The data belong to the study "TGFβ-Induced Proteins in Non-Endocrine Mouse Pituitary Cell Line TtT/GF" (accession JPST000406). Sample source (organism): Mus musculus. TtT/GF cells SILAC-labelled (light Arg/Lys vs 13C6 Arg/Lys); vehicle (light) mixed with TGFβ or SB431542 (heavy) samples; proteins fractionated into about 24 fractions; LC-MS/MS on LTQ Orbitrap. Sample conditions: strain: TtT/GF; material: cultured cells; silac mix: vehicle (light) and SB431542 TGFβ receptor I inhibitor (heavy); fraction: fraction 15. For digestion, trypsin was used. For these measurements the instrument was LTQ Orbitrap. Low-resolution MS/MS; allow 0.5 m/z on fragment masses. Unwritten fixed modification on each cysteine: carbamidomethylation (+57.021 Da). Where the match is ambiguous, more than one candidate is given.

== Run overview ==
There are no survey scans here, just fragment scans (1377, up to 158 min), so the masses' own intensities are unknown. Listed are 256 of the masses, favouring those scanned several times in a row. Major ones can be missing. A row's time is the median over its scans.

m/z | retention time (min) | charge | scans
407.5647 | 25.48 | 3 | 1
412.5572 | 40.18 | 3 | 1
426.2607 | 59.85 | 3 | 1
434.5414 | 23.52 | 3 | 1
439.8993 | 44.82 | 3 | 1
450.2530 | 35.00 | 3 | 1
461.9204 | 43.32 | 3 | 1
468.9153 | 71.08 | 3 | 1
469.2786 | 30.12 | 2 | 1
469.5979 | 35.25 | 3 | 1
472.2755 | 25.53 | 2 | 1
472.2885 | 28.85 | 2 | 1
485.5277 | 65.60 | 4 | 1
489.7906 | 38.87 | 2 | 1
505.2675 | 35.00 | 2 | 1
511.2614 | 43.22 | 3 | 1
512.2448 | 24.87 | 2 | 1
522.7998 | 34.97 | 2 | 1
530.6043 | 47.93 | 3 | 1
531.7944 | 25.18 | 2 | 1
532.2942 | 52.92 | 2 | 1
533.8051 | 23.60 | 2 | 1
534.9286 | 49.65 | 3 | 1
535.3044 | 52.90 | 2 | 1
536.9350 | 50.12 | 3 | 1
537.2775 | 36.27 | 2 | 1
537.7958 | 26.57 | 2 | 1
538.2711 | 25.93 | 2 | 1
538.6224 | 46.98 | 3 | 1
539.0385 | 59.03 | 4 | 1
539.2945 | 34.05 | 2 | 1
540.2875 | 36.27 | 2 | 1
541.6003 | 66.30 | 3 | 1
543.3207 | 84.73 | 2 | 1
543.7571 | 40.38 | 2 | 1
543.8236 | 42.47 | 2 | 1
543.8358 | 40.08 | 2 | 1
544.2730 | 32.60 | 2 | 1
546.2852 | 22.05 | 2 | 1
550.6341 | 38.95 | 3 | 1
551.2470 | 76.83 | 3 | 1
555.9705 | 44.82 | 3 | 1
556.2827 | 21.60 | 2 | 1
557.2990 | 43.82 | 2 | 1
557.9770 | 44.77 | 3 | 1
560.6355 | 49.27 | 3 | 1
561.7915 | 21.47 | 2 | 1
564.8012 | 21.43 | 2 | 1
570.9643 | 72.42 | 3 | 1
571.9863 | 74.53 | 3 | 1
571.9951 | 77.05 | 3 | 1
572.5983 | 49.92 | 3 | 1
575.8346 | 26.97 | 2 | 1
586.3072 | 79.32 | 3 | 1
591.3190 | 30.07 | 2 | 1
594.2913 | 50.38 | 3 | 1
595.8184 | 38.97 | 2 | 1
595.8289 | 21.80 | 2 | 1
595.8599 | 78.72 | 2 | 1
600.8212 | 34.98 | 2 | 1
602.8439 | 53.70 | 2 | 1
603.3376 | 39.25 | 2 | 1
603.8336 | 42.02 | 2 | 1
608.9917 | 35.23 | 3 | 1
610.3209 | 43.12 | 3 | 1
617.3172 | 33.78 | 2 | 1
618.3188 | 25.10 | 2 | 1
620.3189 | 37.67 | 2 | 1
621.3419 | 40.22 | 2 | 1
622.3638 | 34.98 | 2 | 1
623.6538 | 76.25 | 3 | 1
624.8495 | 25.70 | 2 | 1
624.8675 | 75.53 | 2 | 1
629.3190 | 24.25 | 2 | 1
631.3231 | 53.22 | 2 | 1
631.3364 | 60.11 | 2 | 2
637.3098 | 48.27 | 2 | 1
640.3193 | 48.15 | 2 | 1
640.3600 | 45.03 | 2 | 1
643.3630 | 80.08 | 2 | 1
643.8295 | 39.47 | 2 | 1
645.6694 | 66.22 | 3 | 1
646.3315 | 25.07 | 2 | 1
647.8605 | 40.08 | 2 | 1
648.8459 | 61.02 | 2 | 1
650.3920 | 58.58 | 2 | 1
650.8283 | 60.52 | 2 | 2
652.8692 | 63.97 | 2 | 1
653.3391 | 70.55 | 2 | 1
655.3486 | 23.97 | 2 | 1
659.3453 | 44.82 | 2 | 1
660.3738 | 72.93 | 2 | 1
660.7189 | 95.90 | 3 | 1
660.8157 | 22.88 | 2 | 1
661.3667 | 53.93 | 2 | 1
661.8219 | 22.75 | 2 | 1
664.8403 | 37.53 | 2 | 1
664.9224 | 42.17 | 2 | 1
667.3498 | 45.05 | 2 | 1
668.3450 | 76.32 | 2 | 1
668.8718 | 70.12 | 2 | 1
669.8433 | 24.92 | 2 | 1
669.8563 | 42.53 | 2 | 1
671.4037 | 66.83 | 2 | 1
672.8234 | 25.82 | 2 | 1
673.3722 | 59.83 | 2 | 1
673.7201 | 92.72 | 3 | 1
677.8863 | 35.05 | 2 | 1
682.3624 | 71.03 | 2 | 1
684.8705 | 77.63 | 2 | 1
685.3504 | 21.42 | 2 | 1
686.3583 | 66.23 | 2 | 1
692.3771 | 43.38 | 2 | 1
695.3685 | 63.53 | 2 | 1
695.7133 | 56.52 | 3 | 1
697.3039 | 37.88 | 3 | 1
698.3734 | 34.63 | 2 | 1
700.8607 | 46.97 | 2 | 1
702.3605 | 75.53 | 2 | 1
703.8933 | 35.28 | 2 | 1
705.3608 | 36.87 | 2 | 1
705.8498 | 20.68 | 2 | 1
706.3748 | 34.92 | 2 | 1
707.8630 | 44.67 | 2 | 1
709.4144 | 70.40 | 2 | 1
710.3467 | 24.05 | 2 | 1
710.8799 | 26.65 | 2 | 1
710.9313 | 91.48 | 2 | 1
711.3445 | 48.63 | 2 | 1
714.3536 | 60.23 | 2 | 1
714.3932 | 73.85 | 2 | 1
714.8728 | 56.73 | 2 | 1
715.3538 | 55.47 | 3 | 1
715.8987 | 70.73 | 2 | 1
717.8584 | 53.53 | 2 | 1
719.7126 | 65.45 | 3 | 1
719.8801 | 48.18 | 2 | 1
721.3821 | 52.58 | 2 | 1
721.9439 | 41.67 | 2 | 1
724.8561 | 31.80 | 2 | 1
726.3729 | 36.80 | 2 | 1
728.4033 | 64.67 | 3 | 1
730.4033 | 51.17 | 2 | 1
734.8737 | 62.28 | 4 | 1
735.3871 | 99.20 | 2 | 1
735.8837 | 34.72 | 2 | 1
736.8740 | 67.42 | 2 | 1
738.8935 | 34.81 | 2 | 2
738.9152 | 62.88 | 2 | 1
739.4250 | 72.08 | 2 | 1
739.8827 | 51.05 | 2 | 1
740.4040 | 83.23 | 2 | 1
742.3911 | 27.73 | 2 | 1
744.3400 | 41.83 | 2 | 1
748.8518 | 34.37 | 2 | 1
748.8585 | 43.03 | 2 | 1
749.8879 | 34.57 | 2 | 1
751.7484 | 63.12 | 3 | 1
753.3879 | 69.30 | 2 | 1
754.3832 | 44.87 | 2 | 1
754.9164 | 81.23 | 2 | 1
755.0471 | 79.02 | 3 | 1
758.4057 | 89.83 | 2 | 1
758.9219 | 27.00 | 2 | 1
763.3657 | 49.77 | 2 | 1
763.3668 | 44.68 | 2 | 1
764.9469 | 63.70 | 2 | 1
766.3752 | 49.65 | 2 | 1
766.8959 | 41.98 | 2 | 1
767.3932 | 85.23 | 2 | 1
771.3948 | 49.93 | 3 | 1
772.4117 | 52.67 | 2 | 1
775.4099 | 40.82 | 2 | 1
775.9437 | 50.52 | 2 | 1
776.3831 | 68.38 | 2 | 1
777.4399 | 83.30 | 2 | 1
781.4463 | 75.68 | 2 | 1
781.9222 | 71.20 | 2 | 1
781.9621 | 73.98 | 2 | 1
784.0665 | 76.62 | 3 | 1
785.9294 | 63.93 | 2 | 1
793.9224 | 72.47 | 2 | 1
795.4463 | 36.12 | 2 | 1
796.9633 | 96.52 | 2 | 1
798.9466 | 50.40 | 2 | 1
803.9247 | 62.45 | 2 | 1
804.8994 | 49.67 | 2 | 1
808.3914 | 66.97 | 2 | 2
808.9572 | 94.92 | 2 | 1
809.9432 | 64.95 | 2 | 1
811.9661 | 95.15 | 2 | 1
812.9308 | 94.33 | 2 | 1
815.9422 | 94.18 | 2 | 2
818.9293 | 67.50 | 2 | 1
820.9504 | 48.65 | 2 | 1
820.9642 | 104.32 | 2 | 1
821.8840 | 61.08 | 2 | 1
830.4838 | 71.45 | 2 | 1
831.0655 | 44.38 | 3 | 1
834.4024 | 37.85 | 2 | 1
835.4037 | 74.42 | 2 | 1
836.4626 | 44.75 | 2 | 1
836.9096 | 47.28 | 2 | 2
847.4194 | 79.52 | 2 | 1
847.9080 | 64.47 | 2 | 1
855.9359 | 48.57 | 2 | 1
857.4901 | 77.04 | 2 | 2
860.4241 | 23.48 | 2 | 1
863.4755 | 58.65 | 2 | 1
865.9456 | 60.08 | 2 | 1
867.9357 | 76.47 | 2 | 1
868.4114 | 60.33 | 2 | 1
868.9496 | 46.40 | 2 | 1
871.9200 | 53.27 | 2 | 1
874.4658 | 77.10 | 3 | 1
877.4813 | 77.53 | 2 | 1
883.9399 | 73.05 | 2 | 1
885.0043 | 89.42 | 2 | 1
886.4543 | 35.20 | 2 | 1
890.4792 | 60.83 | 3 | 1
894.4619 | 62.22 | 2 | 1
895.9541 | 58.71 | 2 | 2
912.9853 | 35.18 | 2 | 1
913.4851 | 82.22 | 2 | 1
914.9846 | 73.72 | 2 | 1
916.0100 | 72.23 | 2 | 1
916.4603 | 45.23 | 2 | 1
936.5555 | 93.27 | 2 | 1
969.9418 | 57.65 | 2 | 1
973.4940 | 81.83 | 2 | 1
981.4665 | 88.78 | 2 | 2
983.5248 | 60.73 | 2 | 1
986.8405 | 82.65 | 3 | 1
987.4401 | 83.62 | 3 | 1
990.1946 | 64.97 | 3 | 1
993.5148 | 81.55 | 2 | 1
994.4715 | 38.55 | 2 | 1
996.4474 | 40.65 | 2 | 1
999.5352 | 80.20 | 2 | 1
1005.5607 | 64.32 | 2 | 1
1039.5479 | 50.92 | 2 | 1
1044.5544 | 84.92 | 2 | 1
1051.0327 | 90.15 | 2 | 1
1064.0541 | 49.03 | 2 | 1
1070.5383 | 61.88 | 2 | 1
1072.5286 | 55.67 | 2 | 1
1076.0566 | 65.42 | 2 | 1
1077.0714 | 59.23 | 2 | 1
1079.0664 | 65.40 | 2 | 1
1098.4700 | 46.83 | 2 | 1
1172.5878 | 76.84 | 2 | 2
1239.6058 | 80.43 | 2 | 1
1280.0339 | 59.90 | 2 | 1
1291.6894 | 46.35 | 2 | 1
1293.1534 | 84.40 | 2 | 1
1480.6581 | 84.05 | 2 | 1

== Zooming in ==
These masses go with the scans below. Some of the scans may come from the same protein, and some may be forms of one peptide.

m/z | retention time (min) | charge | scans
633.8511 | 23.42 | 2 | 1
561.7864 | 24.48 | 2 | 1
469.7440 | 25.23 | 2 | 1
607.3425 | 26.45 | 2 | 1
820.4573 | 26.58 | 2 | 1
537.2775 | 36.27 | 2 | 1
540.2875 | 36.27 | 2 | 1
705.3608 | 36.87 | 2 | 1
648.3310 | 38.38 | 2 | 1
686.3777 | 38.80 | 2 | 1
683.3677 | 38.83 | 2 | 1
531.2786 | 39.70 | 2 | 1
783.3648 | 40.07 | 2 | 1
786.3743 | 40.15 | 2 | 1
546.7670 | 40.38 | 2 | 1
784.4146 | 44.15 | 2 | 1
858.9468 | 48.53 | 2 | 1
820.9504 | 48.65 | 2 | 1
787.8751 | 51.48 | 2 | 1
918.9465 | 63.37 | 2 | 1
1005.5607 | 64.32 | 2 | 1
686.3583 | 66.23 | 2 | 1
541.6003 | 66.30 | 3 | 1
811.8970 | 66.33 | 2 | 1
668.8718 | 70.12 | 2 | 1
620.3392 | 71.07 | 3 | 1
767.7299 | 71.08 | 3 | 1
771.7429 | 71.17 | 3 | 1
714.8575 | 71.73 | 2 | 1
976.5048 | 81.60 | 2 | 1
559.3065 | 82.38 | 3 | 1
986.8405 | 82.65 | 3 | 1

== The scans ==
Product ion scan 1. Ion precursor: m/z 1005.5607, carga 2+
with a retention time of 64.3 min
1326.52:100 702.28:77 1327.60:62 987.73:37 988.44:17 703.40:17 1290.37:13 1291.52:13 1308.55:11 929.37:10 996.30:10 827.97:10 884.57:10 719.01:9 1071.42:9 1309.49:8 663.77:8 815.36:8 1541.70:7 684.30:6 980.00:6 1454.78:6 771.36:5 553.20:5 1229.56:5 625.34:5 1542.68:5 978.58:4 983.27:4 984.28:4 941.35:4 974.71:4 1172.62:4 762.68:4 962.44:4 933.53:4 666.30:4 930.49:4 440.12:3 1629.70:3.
Explained peaks: y13(2+) 663.77; b6-H2O 666.30; y6 702.28; y6 isotope 703.40; y14-H2O(2+) 719.01; y15(2+) 771.36; y7 815.36; y16(2+) 827.97; y17(2+) 884.57; y8 929.37; y8 isotope 930.49; parent-H2O(2+) 996.30; y10 1071.42; y11 1172.62; y12 1229.56; b13 1308.55; b13 isotope 1309.49; y13 1326.52; y13 isotope 1327.60; y14 1454.78; y15 1541.70; y15 isotope 1542.68; b16 1629.70
Candidates, best first:
* ELLLSQPGTAANIPSHVTR(+6) (99%)
From: Synaptosomal-associated protein 47 (Snap47, Q8R570)

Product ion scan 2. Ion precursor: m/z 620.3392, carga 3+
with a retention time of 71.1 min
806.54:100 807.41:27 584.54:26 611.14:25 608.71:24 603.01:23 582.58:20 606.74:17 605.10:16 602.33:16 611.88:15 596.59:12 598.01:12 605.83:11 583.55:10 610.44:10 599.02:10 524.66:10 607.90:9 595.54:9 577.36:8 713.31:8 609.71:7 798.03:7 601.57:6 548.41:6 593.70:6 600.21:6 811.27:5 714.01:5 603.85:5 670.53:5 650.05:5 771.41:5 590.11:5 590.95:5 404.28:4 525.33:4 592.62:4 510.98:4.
Explained peaks: y10(2+) 582.58; b10(2+) 595.54; y6 670.53; y12(2+) 713.31; y14(2+) 806.54; b7 811.27
Candidates, best first:
* LK(+6)GEMMDLQHGSLFLK(+6) (80%)
* anything else (20%)
From: L-lactate dehydrogenase A chain (Ldha, P06151), if the peptide is right

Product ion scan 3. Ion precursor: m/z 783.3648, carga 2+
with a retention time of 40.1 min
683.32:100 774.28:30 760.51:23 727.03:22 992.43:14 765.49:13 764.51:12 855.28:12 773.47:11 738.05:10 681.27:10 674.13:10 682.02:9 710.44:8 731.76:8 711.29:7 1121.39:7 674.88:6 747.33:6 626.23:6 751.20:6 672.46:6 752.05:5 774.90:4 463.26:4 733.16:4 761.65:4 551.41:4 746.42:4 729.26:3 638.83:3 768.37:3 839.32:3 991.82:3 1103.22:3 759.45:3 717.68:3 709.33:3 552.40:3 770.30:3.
Explained peaks: y3 463.26; y4 626.23; y10(2+) 683.32; y5-H2O 709.33; b6 711.29; y11(2+) 727.03; parent-H2O(2+) 774.28; b7 839.32; y6 855.28; y7 992.43; y8 1121.39
Candidates, best first:
* ISPFEHQTYCQR (99%)
From: Mitogen-activated protein kinase 1 (Mapk1, P63085) (or a close relative)

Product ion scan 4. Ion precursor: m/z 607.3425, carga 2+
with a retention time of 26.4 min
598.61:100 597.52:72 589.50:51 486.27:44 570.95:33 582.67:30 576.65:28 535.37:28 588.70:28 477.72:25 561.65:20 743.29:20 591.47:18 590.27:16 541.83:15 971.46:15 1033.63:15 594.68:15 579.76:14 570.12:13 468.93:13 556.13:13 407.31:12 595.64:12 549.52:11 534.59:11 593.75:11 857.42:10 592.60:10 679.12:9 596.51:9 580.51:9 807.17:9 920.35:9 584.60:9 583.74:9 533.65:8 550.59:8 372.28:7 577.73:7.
Explained peaks: y6(2+) 372.28; y3 407.31; y8(2+) 486.27; y4 535.37; parent-H2O(2+) 598.61; b6 679.12; y6 743.29; y7 857.42; b8 920.35; y8 971.46; b9 1033.63
Candidates, best first:
* LENNHAQLLR(+6) (99%)
From: Caveolae-associated protein 2 (Cavin2, Q63918)

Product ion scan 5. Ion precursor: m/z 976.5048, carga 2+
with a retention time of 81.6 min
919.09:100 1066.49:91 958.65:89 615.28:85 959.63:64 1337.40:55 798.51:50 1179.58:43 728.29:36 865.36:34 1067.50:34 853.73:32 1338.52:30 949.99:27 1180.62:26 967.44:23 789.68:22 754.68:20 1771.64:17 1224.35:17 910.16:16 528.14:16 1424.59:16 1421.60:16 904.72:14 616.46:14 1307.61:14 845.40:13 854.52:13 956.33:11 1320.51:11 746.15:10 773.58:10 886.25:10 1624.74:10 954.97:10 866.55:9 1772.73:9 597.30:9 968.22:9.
Explained peaks: y4 528.14; y5-H2O 597.30; y5 615.28; y5 isotope 616.46; y6 728.29; y13(2+) 754.68; y14(2+) 798.51; y7 865.36; y7 isotope 866.55; b8 886.25; y16(2+) 919.09; b9-NH3 956.33; parent-H2O(2+) 967.44; y9 1066.49; y9 isotope 1067.50; y10 1179.58; y10 isotope 1180.62; b11 1224.35; y11 1307.61; b12-NH3 1320.51; b12 1337.40; b12 isotope 1338.52; y12 1421.60; b13 1424.59; b15 1624.74; b16 1771.64; b16 isotope 1772.73
Candidates, best first:
* DLQSSNQLSNHISSLFR(+6) (99%)
From: Glucose-6-phosphate 1-dehydrogenase X (G6pdx, Q00612) (or a close relative)

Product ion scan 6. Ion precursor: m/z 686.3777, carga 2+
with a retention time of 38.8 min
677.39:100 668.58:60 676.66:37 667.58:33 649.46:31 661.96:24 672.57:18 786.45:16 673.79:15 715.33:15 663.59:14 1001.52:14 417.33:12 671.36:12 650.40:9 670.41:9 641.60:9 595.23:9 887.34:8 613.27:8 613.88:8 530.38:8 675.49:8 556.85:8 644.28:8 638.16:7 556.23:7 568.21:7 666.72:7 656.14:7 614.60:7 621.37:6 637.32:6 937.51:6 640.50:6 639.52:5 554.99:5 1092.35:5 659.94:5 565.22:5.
Explained peaks: y3 417.33; y4 530.38; y10(2+) 565.22; b5-H2O 568.21; y5 644.28; parent-H2O(2+) 677.39; y6 715.33; y7 786.45; y8 887.34; b9-H2O 937.51; y9 1001.52; b10 1092.35
Candidates, best first:
* ELQNTAANLHVR(+6) (99%)
From: Secretory carrier-associated membrane protein 2 (Scamp2, Q9ERN0)

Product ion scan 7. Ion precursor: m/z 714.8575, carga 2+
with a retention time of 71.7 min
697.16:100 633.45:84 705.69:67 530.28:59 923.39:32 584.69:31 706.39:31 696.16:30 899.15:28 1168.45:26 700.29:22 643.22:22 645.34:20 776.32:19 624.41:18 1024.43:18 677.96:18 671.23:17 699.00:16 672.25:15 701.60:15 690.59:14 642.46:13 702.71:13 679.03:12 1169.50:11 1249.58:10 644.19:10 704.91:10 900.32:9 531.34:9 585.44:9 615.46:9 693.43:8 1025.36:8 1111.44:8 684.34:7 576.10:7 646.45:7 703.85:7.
Explained peaks: y4 530.28; y4 isotope 531.34; y10(2+) 584.69; y11(2+) 633.45; y5 645.34; y5 isotope 646.45; parent-H2O(2+) 705.69; y6 776.32; b8 899.15; b8 isotope 900.32; y7 923.39; y8 1024.43; y8 isotope 1025.36; y9 1111.44; y10 1168.45; y10 isotope 1169.50
Candidates, best first:
* YPGSTFMDHVLR(+6) (99%)
From: ATP-citrate synthase (Acly, Q91V92)

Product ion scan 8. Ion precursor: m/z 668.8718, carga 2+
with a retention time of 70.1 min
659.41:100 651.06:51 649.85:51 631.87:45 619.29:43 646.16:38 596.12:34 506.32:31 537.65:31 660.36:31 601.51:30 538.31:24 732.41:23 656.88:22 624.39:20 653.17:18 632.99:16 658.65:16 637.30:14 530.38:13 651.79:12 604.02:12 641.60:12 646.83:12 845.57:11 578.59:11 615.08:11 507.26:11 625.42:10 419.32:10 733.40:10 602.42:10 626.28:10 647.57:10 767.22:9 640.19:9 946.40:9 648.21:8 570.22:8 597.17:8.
Explained peaks: y3 419.32; y4 506.32; y4 isotope 507.26; y5 619.29; parent-H2O(2+) 659.41; y6 732.41; y6 isotope 733.40; y7 845.57; y8 946.40
Candidates, best first:
* FDAGTLLLSTHR(+6) (99%)
From: Vacuolar protein-sorting-associated protein 36 (Vps36, Q91XD6)

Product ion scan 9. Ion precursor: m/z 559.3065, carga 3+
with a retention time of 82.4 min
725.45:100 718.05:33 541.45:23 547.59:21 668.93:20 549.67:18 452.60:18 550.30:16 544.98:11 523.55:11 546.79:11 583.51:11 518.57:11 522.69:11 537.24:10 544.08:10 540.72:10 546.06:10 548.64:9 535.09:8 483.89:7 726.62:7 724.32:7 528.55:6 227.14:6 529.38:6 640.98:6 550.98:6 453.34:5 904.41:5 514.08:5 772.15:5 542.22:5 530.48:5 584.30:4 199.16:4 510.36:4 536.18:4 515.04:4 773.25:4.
Explained peaks: b2 227.14; y8(2+) 452.60; b5 510.36; y9(2+) 518.57; y12(2+) 668.93; b13-H2O(2+) 718.05; y13(2+) 725.45; y8 904.41
Candidates, best first:
* LILGLMMPPAHYDAK(+6) (85%)
* anything else (15%)
From: Annexin A6 (Anxa6, P14824)

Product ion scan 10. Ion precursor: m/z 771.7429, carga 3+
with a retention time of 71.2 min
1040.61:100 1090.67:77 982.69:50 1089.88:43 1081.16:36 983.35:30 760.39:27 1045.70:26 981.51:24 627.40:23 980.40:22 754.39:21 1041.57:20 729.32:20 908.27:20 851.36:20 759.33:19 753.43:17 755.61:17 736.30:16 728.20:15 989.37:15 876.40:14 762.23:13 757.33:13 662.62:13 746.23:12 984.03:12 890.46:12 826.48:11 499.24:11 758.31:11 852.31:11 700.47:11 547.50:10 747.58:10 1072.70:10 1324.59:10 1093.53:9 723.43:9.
Explained peaks: y4 499.24; y9(2+) 547.50; y10(2+) or y5 627.40; y11(2+) 662.62; y14(2+) 826.48; y7 851.36; y7 isotope 852.31; b8 876.40; y15(2+) 890.46; y8 980.40; b17(2+) 981.51; y17(2+) 982.69; b9 989.37; y18(2+) 1040.61; b18(2+) 1045.70; b19(2+) 1081.16; y19(2+) 1089.88; y9 1093.53; y11 1324.59
Candidates, best first:
* K(+6)VDGQQTIIACIESHQFQAK(+6) (99%)
From: F-actin-capping protein subunit alpha-2 (Capza2, P47754)

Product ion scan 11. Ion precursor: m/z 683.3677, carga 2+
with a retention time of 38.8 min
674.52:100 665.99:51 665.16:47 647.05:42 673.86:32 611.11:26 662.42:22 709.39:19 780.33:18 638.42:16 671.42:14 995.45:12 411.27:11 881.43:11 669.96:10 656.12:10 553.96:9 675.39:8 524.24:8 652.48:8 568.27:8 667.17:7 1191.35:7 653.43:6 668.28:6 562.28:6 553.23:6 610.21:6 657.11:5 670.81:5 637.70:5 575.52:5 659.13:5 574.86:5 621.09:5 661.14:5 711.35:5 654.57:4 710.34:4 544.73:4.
Compared with scan 6, this peptide measures about 6.02 Da lighter. Shifted by that mass: that scan's y3 to 411.27, y4 to 524.24, y5 to 638.42, y6 to 709.39, y7 to 780.33.
Explained peaks: y3 411.27; y4 524.24; y10(2+) 562.28; b5-H2O 568.27; y5 638.42; parent-H2O(2+) 674.52; y6 709.39; b7-NH3 711.35; y7 780.33; y8 881.43; y9 995.45; b11 1191.35
Candidates, best first:
* ELQNTAANLHVR (99%)
From: Secretory carrier-associated membrane protein 2 (Scamp2, Q9ERN0)

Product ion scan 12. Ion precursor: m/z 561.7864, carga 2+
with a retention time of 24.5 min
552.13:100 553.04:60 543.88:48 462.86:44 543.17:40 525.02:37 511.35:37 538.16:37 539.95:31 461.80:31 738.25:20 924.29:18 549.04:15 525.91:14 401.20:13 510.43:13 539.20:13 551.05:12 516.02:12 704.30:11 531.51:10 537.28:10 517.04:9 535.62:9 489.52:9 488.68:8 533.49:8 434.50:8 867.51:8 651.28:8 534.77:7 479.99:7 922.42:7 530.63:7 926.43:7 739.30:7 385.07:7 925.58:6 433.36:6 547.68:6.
Explained peaks: b4 385.07; y3 401.20; y8(2+) 462.86; y9(2+) 511.35; y4 538.16; y4 isotope 539.20; y5 651.28; b7-H2O 704.30; y6 738.25; y6 isotope 739.30; y7 867.51; y8 or b9-H2O 924.29
Candidates, best first:
* TPGESLHGYR(+6) (99%)
From: Transmembrane protein 214 (Tmem214, Q8BM55)

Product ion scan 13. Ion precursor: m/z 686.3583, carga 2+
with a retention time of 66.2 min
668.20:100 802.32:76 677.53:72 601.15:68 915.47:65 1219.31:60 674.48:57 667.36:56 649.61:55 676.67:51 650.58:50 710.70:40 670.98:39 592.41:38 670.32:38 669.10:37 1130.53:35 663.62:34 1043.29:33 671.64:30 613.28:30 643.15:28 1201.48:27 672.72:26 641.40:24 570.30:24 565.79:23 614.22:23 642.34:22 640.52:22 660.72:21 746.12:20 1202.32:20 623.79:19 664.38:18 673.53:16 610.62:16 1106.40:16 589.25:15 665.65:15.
Explained peaks: y9(2+) 565.79; b6 570.30; y10(2+) 601.15; parent-H2O(2+) 677.53; y6 802.32; y7 915.47; y8 1043.29; b10 1106.40; y9 1130.53; y10 1201.48; y10 isotope 1202.32; b11 1219.31
Candidates, best first:
* AVASQLDCNFLK(+6) (99%)
From: 26S proteasome regulatory subunit 10B (Psmc6, P62334)

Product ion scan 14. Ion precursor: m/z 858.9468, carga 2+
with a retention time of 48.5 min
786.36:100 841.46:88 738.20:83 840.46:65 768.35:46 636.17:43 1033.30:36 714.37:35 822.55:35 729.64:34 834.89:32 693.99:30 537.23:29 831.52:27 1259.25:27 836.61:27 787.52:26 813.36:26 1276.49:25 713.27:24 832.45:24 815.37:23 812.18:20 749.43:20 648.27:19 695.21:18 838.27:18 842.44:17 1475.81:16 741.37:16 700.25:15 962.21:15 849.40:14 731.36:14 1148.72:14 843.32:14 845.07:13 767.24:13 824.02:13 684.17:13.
Explained peaks: y4 537.23; y5 636.17; b6 684.17; y6-H2O 731.36; y13(2+) or b7-NH3 738.20; y6 749.43; y8 962.21; y9 1033.30; y11 1276.49; y13 1475.81
Candidates, best first:
* LQAQQDAVNIVCHSK(+6) (99%)
From: 26S proteasome non-ATPase regulatory subunit 4 (Psmd4, O35226)

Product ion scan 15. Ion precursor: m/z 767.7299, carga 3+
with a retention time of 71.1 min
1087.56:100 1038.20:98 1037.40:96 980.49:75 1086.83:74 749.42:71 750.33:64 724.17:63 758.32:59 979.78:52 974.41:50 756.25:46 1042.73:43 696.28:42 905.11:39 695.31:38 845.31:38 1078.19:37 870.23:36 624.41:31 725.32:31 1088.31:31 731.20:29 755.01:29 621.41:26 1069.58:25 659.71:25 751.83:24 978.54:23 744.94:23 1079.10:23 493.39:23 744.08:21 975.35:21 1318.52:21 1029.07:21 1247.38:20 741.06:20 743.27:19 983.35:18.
Explained peaks: y4 493.39; y5 621.41; y10(2+) 624.41; y11(2+) 659.71; b18(3+) 695.31; y6 758.32; y7 845.31; b8 870.23; b16(2+) 905.11; y8 974.41; y8 isotope 975.35; b17(2+) 978.54; y17(2+) 979.78; b9 983.35; y18(2+) 1037.40; b18(2+) 1042.73; b19(2+) 1078.19; y19(2+) 1086.83; y9 1087.56; y10 1247.38; y11 1318.52
Candidates, best first:
* KVDGQQTIIACIESHQFQAK (99%)
From: F-actin-capping protein subunit alpha-2 (Capza2, P47754)

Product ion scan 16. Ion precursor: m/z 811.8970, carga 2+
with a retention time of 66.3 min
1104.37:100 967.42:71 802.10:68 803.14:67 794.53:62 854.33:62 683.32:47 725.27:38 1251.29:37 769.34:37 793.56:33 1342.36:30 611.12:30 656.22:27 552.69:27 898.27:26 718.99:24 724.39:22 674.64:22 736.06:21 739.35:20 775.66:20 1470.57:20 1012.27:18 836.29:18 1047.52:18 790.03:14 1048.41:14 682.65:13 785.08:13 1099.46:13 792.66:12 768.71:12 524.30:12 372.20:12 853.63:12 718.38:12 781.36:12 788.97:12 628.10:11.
Explained peaks: b3 372.20; y4 524.30; y9(2+) 552.69; y5 611.12; a5 628.10; b5 656.22; y11(2+) 683.32; y12(2+) 718.99; y6 725.27; b6 769.34; y7-H2O 836.29; y7 854.33; b7 898.27; y8 967.42; b8 1012.27; b9 1099.46; y9 1104.37; y10 1251.29; b11 1342.36; b12 1470.57
Candidates, best first:
* WANFHLENSGWQK(+6) (99%)
From: Plastin-3 (Pls3, Q99K51)

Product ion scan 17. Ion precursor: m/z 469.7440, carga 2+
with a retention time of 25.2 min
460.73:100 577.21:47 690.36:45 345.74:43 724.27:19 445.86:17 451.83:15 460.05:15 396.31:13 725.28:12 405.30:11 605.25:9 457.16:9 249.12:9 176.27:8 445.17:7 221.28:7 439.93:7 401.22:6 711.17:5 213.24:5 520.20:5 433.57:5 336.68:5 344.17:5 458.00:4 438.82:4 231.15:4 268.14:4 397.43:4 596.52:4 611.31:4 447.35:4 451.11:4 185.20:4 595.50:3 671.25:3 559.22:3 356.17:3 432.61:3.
Explained peaks: b2-H2O 231.15; b2 249.12; y2 268.14; b3-H2O 344.17; y6(2+) 345.74; y7(2+) 396.31; b4-H2O 401.22; y3 405.30; parent-H2O(2+) 460.73; y4 520.20; y5-H2O 559.22; y5 577.21; b6 671.25; y6 690.36
Candidates, best first:
* FTIGDHSR(+6) (99%)
From: WD repeat-containing protein 1 (Wdr1, O88342)

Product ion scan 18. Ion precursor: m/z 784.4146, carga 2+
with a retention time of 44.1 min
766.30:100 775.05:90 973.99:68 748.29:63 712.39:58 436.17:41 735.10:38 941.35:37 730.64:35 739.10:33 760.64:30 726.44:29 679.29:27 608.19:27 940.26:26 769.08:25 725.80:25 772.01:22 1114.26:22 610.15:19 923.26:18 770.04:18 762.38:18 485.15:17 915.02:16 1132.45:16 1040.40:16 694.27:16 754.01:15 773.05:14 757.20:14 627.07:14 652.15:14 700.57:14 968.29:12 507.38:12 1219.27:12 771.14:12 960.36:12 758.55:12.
Explained peaks: y4 436.17; y5 507.38; y6 608.19; b6-NH3 610.15; b6 627.07; y7 679.29; parent-H2O(2+) 775.05; y9 941.35; b9 960.36; y10 1040.40; b11 1132.45
Candidates, best first:
* AVDNQVYVATASPAR(+6) (99%)
From: Omega-amidase NIT2 (Nit2, Q9JHW2)

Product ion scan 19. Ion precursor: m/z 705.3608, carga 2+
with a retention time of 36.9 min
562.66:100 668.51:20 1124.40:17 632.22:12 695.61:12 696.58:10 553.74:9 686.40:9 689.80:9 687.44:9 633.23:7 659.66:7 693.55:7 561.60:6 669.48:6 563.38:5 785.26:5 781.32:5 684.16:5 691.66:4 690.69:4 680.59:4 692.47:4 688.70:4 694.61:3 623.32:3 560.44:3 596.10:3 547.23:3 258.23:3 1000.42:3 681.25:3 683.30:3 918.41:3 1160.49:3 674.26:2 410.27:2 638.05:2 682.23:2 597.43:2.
Explained peaks: a2 258.23; y3 410.27; y4 547.23; y9-H2O(2+) 553.74; y9(2+) 562.66; y5 684.16; y6 785.26; b8 1000.42; y9 1124.40; b9 1160.49
Candidates, best first:
* WVPEITHHCPK(+6) (99%)
From: Cell division control protein 42 homolog (Cdc42, P60766)

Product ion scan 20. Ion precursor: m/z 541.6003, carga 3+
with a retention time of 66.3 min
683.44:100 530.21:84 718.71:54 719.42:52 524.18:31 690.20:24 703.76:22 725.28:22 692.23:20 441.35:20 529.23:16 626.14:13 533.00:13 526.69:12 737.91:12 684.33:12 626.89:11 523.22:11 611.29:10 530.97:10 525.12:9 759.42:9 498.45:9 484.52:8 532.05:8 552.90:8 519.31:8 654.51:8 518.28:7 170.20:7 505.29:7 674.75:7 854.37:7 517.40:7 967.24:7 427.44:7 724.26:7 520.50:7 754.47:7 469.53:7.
Same neutral mass as scan 16, at another charge and at about the same time. The peaks in common include scan 16's y4, y5, y6, y7, y8, y9(2+), y11(2+) and y12(2+).
Explained peaks: y8(2+) 484.52; b4 519.31; y4 524.18; y4 isotope 525.12; y9(2+) 552.90; y5 611.29; y10(2+) 626.14; y11(2+) 683.44; y12(2+) 718.71; y6 725.28; y7 854.37; y8 967.24
Candidates, best first:
* WANFHLENSGWQK(+6) (99%)
From: Plastin-3 (Pls3, Q99K51)

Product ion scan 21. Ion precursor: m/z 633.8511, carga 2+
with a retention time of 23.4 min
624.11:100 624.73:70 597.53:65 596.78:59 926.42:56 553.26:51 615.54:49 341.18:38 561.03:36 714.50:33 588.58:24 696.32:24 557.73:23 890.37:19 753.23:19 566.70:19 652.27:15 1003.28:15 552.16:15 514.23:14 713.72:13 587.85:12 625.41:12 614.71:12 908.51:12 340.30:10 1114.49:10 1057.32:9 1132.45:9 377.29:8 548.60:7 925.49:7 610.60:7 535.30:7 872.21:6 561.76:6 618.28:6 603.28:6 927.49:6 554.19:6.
Explained peaks: y3 341.18; b4 514.23; y5-H2O 535.30; y5 553.26; y5 isotope 554.19; b10(2+) or y10-H2O(2+) 557.73; y10(2+) 566.70; parent-H2O(2+) 624.73; y6 652.27; b6-H2O 696.32; b6 714.50; y7 753.23; y8-H2O 872.21; y8 890.37; b8-H2O 908.51; b8 926.42; b8 isotope 927.49; y9 1003.28; b9 1057.32; b10 1114.49; y10 1132.45
Candidates, best first:
* K(+6)EIHTVPDMGK(+6) (99%)
From: Serine/threonine-protein phosphatase 2A activator (Ptpa, P58389)

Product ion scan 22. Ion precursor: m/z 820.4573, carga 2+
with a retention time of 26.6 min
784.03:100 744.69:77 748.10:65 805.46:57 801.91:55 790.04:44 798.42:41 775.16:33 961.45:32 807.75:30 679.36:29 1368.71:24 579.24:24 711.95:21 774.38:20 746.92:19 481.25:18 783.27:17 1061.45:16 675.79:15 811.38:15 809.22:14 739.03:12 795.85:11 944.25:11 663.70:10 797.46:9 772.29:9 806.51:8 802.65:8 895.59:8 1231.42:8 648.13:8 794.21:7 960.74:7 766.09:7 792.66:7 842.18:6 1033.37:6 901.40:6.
Explained peaks: y8(2+) 481.25; y5 579.24; y11(2+) 663.70; b6 679.36; y7 805.46; y7 isotope 806.51; parent-H2O(2+) 811.38; y8 961.45; b9 1061.45; b12 1368.71
Candidates, best first:
* TVILHDRPEVAHPR (90%)
From: SAFB-like transcription modulator (Sltm, Q8CH25)

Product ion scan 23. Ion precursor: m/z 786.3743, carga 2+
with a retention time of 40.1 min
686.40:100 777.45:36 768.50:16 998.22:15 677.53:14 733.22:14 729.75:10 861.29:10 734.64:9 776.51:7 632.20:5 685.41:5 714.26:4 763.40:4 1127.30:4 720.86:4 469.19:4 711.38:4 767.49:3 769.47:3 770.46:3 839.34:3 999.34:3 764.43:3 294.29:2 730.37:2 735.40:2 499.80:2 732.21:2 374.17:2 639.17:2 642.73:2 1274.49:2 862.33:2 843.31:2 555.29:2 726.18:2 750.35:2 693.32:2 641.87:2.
Compared with scan 3, this peptide measures about 6.02 Da heavier. The peaks in common include scan 3's b6 and b7. Moved by the same mass: scan 3's y3 to 469.19, y4 to 632.20, y6 to 861.29, y7 to 998.22, y8 to 1127.30.
Explained peaks: y3 469.19; y7(2+) 499.80; y4 632.20; y10(2+) 686.40; b6-H2O 693.32; b6 711.38; y11-H2O(2+) 720.86; y11(2+) 729.75; y5 733.22; parent-H2O(2+) 777.45; b7 839.34; y6-H2O 843.31; y6 861.29; y6 isotope 862.33; y7 998.22; y7 isotope 999.34; y8 1127.30
Candidates, best first:
* ISPFEHQTYCQR(+6) (99%)
From: Mitogen-activated protein kinase 1 (Mapk1, P63085) (or a close relative)

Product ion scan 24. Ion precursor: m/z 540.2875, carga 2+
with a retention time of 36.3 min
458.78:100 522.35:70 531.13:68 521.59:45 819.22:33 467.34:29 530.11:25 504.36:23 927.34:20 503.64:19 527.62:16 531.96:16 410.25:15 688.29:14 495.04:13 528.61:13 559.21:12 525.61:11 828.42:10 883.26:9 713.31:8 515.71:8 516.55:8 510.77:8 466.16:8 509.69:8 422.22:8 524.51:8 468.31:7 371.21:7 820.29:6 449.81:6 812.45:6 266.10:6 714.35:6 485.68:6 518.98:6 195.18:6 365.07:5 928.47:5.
Explained peaks: y3 365.07; y7(2+) 410.25; y4 422.22; y8-H2O(2+) 449.81; y8(2+) 458.78; parent-H2O(2+) 531.13; y5 559.21; y6 688.29; y7 819.22; y7 isotope 820.29; b7 828.42; b8 927.34; b8 isotope 928.47
Candidates, best first:
* YPMEHGIVK(+6) (99%)
From: Alpha-centractin (Actr1a, P61164)

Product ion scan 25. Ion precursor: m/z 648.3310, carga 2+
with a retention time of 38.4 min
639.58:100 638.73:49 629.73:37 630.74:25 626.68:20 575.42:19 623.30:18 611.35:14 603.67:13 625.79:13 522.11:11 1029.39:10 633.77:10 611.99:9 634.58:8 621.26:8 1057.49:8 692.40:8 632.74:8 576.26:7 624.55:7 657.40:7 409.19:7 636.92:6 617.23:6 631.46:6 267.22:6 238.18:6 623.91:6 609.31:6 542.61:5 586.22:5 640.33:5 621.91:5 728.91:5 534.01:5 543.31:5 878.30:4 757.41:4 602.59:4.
Explained peaks: b2 267.22; b3-H2O 409.19; b4-H2O 522.11; y4 543.31; a5 611.35; b5-H2O 621.26; parent-H2O(2+) 639.58; y5-NH3 640.33; y5 657.40; y8 1029.39
Candidates, best first:
* EHCIVNYQVK(+6) (35%)
* anything else (65%)
From: Carboxymethylenebutenolidase homolog (Cmbl, Q8R1G2), if the peptide is right

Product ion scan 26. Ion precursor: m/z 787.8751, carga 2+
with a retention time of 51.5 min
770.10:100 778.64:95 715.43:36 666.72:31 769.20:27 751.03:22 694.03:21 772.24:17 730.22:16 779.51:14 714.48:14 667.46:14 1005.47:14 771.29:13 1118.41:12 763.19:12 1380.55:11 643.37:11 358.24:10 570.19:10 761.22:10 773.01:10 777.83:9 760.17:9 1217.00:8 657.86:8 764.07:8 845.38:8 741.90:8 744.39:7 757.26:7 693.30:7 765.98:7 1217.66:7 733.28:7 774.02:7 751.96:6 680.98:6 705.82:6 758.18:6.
Explained peaks: b3 358.24; b5 570.19; b6 or y7 730.22; parent-H2O(2+) 778.64; y9 1005.47; y10 1118.41; y11 1217.66; y12 1380.55
Candidates, best first:
* GHYVLCDFGSATNK(+6) (90%)
From: AP2-associated protein kinase 1 (Aak1, Q3UHJ0)

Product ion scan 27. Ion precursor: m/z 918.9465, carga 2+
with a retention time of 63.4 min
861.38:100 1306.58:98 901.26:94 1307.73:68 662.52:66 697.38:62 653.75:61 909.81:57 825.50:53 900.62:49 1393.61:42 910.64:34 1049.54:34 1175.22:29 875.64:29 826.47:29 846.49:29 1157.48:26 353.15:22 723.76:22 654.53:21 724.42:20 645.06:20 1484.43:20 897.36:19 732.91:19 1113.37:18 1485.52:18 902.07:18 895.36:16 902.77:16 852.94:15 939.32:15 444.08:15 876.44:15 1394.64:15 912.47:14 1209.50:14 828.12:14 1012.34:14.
Explained peaks: y3 353.15; b4 444.08; y11(2+) 653.75; y6 662.52; y12(2+) 697.38; y13-H2O(2+) 723.76; y13(2+) 732.91; y7 825.50; y7 isotope 826.47; y15(2+) 861.38; y8-NH3 895.36; a8 897.36; parent-H2O(2+) 909.81; y8 912.47; b9 1012.34; y9 1049.54; b10-H2O 1157.48; b10 1175.22; y10 1209.50; y11 1306.58; y11 isotope 1307.73; y12 1393.61; y12 isotope 1394.64; b13 1484.43; b13 isotope 1485.52
Candidates, best first:
* DAWASPCHSYPLVATR(+6) (99%)
From: Beta-2-syntrophin (Sntb2, Q61235)

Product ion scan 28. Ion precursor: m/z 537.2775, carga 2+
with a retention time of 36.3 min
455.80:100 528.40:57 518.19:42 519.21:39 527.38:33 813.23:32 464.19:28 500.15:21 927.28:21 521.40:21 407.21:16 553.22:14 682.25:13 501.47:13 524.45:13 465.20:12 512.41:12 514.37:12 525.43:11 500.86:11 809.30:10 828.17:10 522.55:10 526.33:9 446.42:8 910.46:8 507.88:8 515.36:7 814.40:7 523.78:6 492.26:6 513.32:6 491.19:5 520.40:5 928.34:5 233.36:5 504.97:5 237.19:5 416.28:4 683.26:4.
Against scan 24, the neutral mass is about 6.02 Da lighter. Shared peaks include that scan's b7 and b8. Moved by the same mass, divided by the ion's charge: scan 24's y4 to 416.28, y5 to 553.22, y6 to 682.25, y7 to 813.23, y7(2+) to 407.21.
Explained peaks: y7(2+) 407.21; y4 416.28; y8(2+) 455.80; b8(2+) 464.19; parent-H2O(2+) 528.40; y5 553.22; y6 682.25; y6 isotope 683.26; y7 813.23; y7 isotope 814.40; b7 828.17; y8 910.46; b8 927.28; b8 isotope 928.34
Candidates, best first:
* YPMEHGIVK (99%)
From: Alpha-centractin (Actr1a, P61164)

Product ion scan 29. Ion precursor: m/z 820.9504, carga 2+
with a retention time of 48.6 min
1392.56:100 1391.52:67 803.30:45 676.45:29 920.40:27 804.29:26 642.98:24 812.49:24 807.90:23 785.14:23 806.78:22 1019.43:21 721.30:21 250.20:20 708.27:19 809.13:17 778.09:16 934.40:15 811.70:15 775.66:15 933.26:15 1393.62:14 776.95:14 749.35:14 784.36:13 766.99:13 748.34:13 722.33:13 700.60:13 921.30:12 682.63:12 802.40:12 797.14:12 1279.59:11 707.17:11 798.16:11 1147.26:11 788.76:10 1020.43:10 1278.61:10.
Explained peaks: y2 250.20; y11(2+) 642.98; y12(2+) 700.60; y6 708.27; b6 721.30; b6 isotope 722.33; b7-H2O 802.40; b7-NH3 803.30; b7-NH3 isotope 804.29; parent-H2O(2+) 811.70; y8 920.40; y8 isotope 921.30; b8 933.26; y9 1019.43; y9 isotope 1020.43; b11 1278.61; b12 1391.52
Candidates, best first:
* IQDHQVVINCAIPK(+6) (99%)
From: Protein enabled homolog (Enah, Q03173)

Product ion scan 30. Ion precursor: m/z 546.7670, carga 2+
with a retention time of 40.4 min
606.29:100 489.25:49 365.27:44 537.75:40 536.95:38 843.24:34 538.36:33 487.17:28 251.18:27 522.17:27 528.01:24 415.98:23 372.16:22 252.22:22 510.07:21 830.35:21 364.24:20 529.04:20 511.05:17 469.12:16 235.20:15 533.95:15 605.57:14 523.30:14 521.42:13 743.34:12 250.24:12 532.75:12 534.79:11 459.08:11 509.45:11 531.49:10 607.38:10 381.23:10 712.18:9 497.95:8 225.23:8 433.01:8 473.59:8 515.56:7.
Explained peaks: y2 250.24; y3-NH3 364.24; y6(2+) 372.16; y3 381.23; b4-H2O 469.12; b4 487.17; y8(2+) 489.25; y4 509.45; parent-H2O(2+) 537.75; y5 606.29; y5 isotope 607.38; b6 712.18; y6 743.34; y7 830.35; b7 843.24
Candidates, best first:
* DFSHPQMPK(+6) (99%)
From: T-complex protein 1 subunit epsilon (Cct5, P80316)

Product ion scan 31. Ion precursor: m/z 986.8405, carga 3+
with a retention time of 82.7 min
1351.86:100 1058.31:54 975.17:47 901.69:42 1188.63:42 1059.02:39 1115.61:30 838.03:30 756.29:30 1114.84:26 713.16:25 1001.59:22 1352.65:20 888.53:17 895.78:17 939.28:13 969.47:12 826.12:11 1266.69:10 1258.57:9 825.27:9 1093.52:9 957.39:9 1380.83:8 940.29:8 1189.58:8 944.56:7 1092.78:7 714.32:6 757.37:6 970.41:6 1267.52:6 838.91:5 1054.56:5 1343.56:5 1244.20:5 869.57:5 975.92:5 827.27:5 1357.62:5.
Explained peaks: b6-NH3 713.16; b6-NH3 isotope 714.32; y6 756.29; y6 isotope 757.37; b7-H2O 825.27; y15(2+) 838.03; y7 869.57; y16(2+) 888.53; y24(3+) 901.69; b8-H2O 939.28; b8-H2O isotope 940.29; b8 957.39; y18(2+) 1001.59; y19(2+) 1058.31; y20(2+) 1114.84; y21(2+) 1188.63; y11 1258.57; y24(2+) 1351.86; y12 1357.62; b25-H2O(2+) 1380.83
Candidates, best first:
* QQPTQFINPETPGYVGFANLPNQVHR(+6) (90%)
From: Septin-2 (Septin2, P42208)

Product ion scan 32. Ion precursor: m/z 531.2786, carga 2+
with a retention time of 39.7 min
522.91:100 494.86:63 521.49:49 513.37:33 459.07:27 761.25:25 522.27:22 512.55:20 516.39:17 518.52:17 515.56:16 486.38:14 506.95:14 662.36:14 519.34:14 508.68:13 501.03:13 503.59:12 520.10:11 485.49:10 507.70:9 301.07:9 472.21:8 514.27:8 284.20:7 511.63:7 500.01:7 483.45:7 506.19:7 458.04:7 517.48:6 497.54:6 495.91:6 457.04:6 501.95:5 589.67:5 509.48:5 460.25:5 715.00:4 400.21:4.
Explained peaks: b2-NH3 284.20; b2 301.07; b3 400.21; y6 662.36; y7 761.25
Candidates, best first:
* WNVDSIHGK(+6) (98%)
From: Beta-parvin (Parvb, Q9ES46)

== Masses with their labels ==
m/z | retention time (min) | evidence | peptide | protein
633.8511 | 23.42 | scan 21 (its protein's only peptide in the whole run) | K(+6)EIHTVPDMGK(+6) | Ptpa (rests on one peptide)
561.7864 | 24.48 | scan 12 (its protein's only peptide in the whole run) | TPGESLHGYR(+6) | Tmem214 (rests on one peptide)
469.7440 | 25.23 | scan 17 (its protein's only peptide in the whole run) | FTIGDHSR(+6) | Wdr1 (rests on one peptide)
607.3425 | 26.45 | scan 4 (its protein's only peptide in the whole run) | LENNHAQLLR(+6) | Cavin2 (rests on one peptide)
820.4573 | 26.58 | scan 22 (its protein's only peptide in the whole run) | TVILHDRPEVAHPR | Sltm (rests on one peptide)
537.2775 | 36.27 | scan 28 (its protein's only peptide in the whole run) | YPMEHGIVK | Actr1a (rests on one peptide)
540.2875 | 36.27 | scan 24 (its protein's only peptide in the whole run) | YPMEHGIVK(+6) | Actr1a (rests on one peptide)
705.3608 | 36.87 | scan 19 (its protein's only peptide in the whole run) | WVPEITHHCPK(+6) | Cdc42 (rests on one peptide)
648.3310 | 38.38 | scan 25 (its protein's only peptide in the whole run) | EHCIVNYQVK(+6) (only a guess) | Cmbl, if the peptide is right (rests on one peptide)
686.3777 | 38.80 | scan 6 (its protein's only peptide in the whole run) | ELQNTAANLHVR(+6) | Scamp2 (rests on one peptide)
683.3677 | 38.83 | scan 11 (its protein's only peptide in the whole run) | ELQNTAANLHVR | Scamp2 (rests on one peptide)
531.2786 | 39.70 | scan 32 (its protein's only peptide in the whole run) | WNVDSIHGK(+6) | Parvb (rests on one peptide)
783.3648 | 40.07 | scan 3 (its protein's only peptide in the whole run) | ISPFEHQTYCQR | Mapk1 (or a close relative) (rests on one peptide)
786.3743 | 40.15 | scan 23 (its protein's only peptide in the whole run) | ISPFEHQTYCQR(+6) | Mapk1 (or a close relative) (rests on one peptide)
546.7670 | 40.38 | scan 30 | DFSHPQMPK(+6) | Cct5
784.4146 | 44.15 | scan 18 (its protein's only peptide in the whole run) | AVDNQVYVATASPAR(+6) | Nit2 (rests on one peptide)
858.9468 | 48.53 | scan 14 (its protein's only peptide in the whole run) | LQAQQDAVNIVCHSK(+6) | Psmd4 (rests on one peptide)
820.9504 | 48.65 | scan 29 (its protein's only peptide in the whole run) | IQDHQVVINCAIPK(+6) | Enah (rests on one peptide)
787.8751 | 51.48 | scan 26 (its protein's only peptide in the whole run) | GHYVLCDFGSATNK(+6) | Aak1 (rests on one peptide)
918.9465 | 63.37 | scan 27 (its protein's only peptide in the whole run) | DAWASPCHSYPLVATR(+6) | Sntb2 (rests on one peptide)
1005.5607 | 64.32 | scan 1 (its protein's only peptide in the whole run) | ELLLSQPGTAANIPSHVTR(+6) | Snap47 (rests on one peptide)
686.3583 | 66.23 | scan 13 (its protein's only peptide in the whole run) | AVASQLDCNFLK(+6) | Psmc6 (rests on one peptide)
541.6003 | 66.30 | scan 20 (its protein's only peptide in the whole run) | WANFHLENSGWQK(+6) | Pls3 (rests on one peptide)
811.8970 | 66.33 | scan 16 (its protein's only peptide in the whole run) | WANFHLENSGWQK(+6) | Pls3 (rests on one peptide)
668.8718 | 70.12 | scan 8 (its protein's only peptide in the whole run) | FDAGTLLLSTHR(+6) | Vps36 (rests on one peptide)
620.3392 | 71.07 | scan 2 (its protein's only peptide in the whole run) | LK(+6)GEMMDLQHGSLFLK(+6) (uncertain) | Ldha, if the peptide is right (rests on one peptide)
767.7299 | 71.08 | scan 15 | KVDGQQTIIACIESHQFQAK | Capza2
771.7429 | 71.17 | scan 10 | K(+6)VDGQQTIIACIESHQFQAK(+6) | Capza2
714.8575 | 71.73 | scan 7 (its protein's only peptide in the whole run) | YPGSTFMDHVLR(+6) | Acly (rests on one peptide)
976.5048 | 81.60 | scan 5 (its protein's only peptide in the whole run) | DLQSSNQLSNHISSLFR(+6) | G6pdx (or a close relative) (rests on one peptide)
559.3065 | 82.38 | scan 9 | LILGLMMPPAHYDAK(+6) | Anxa6
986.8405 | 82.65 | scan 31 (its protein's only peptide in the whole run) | QQPTQFINPETPGYVGFANLPNQVHR(+6) | Septin2 (rests on one peptide)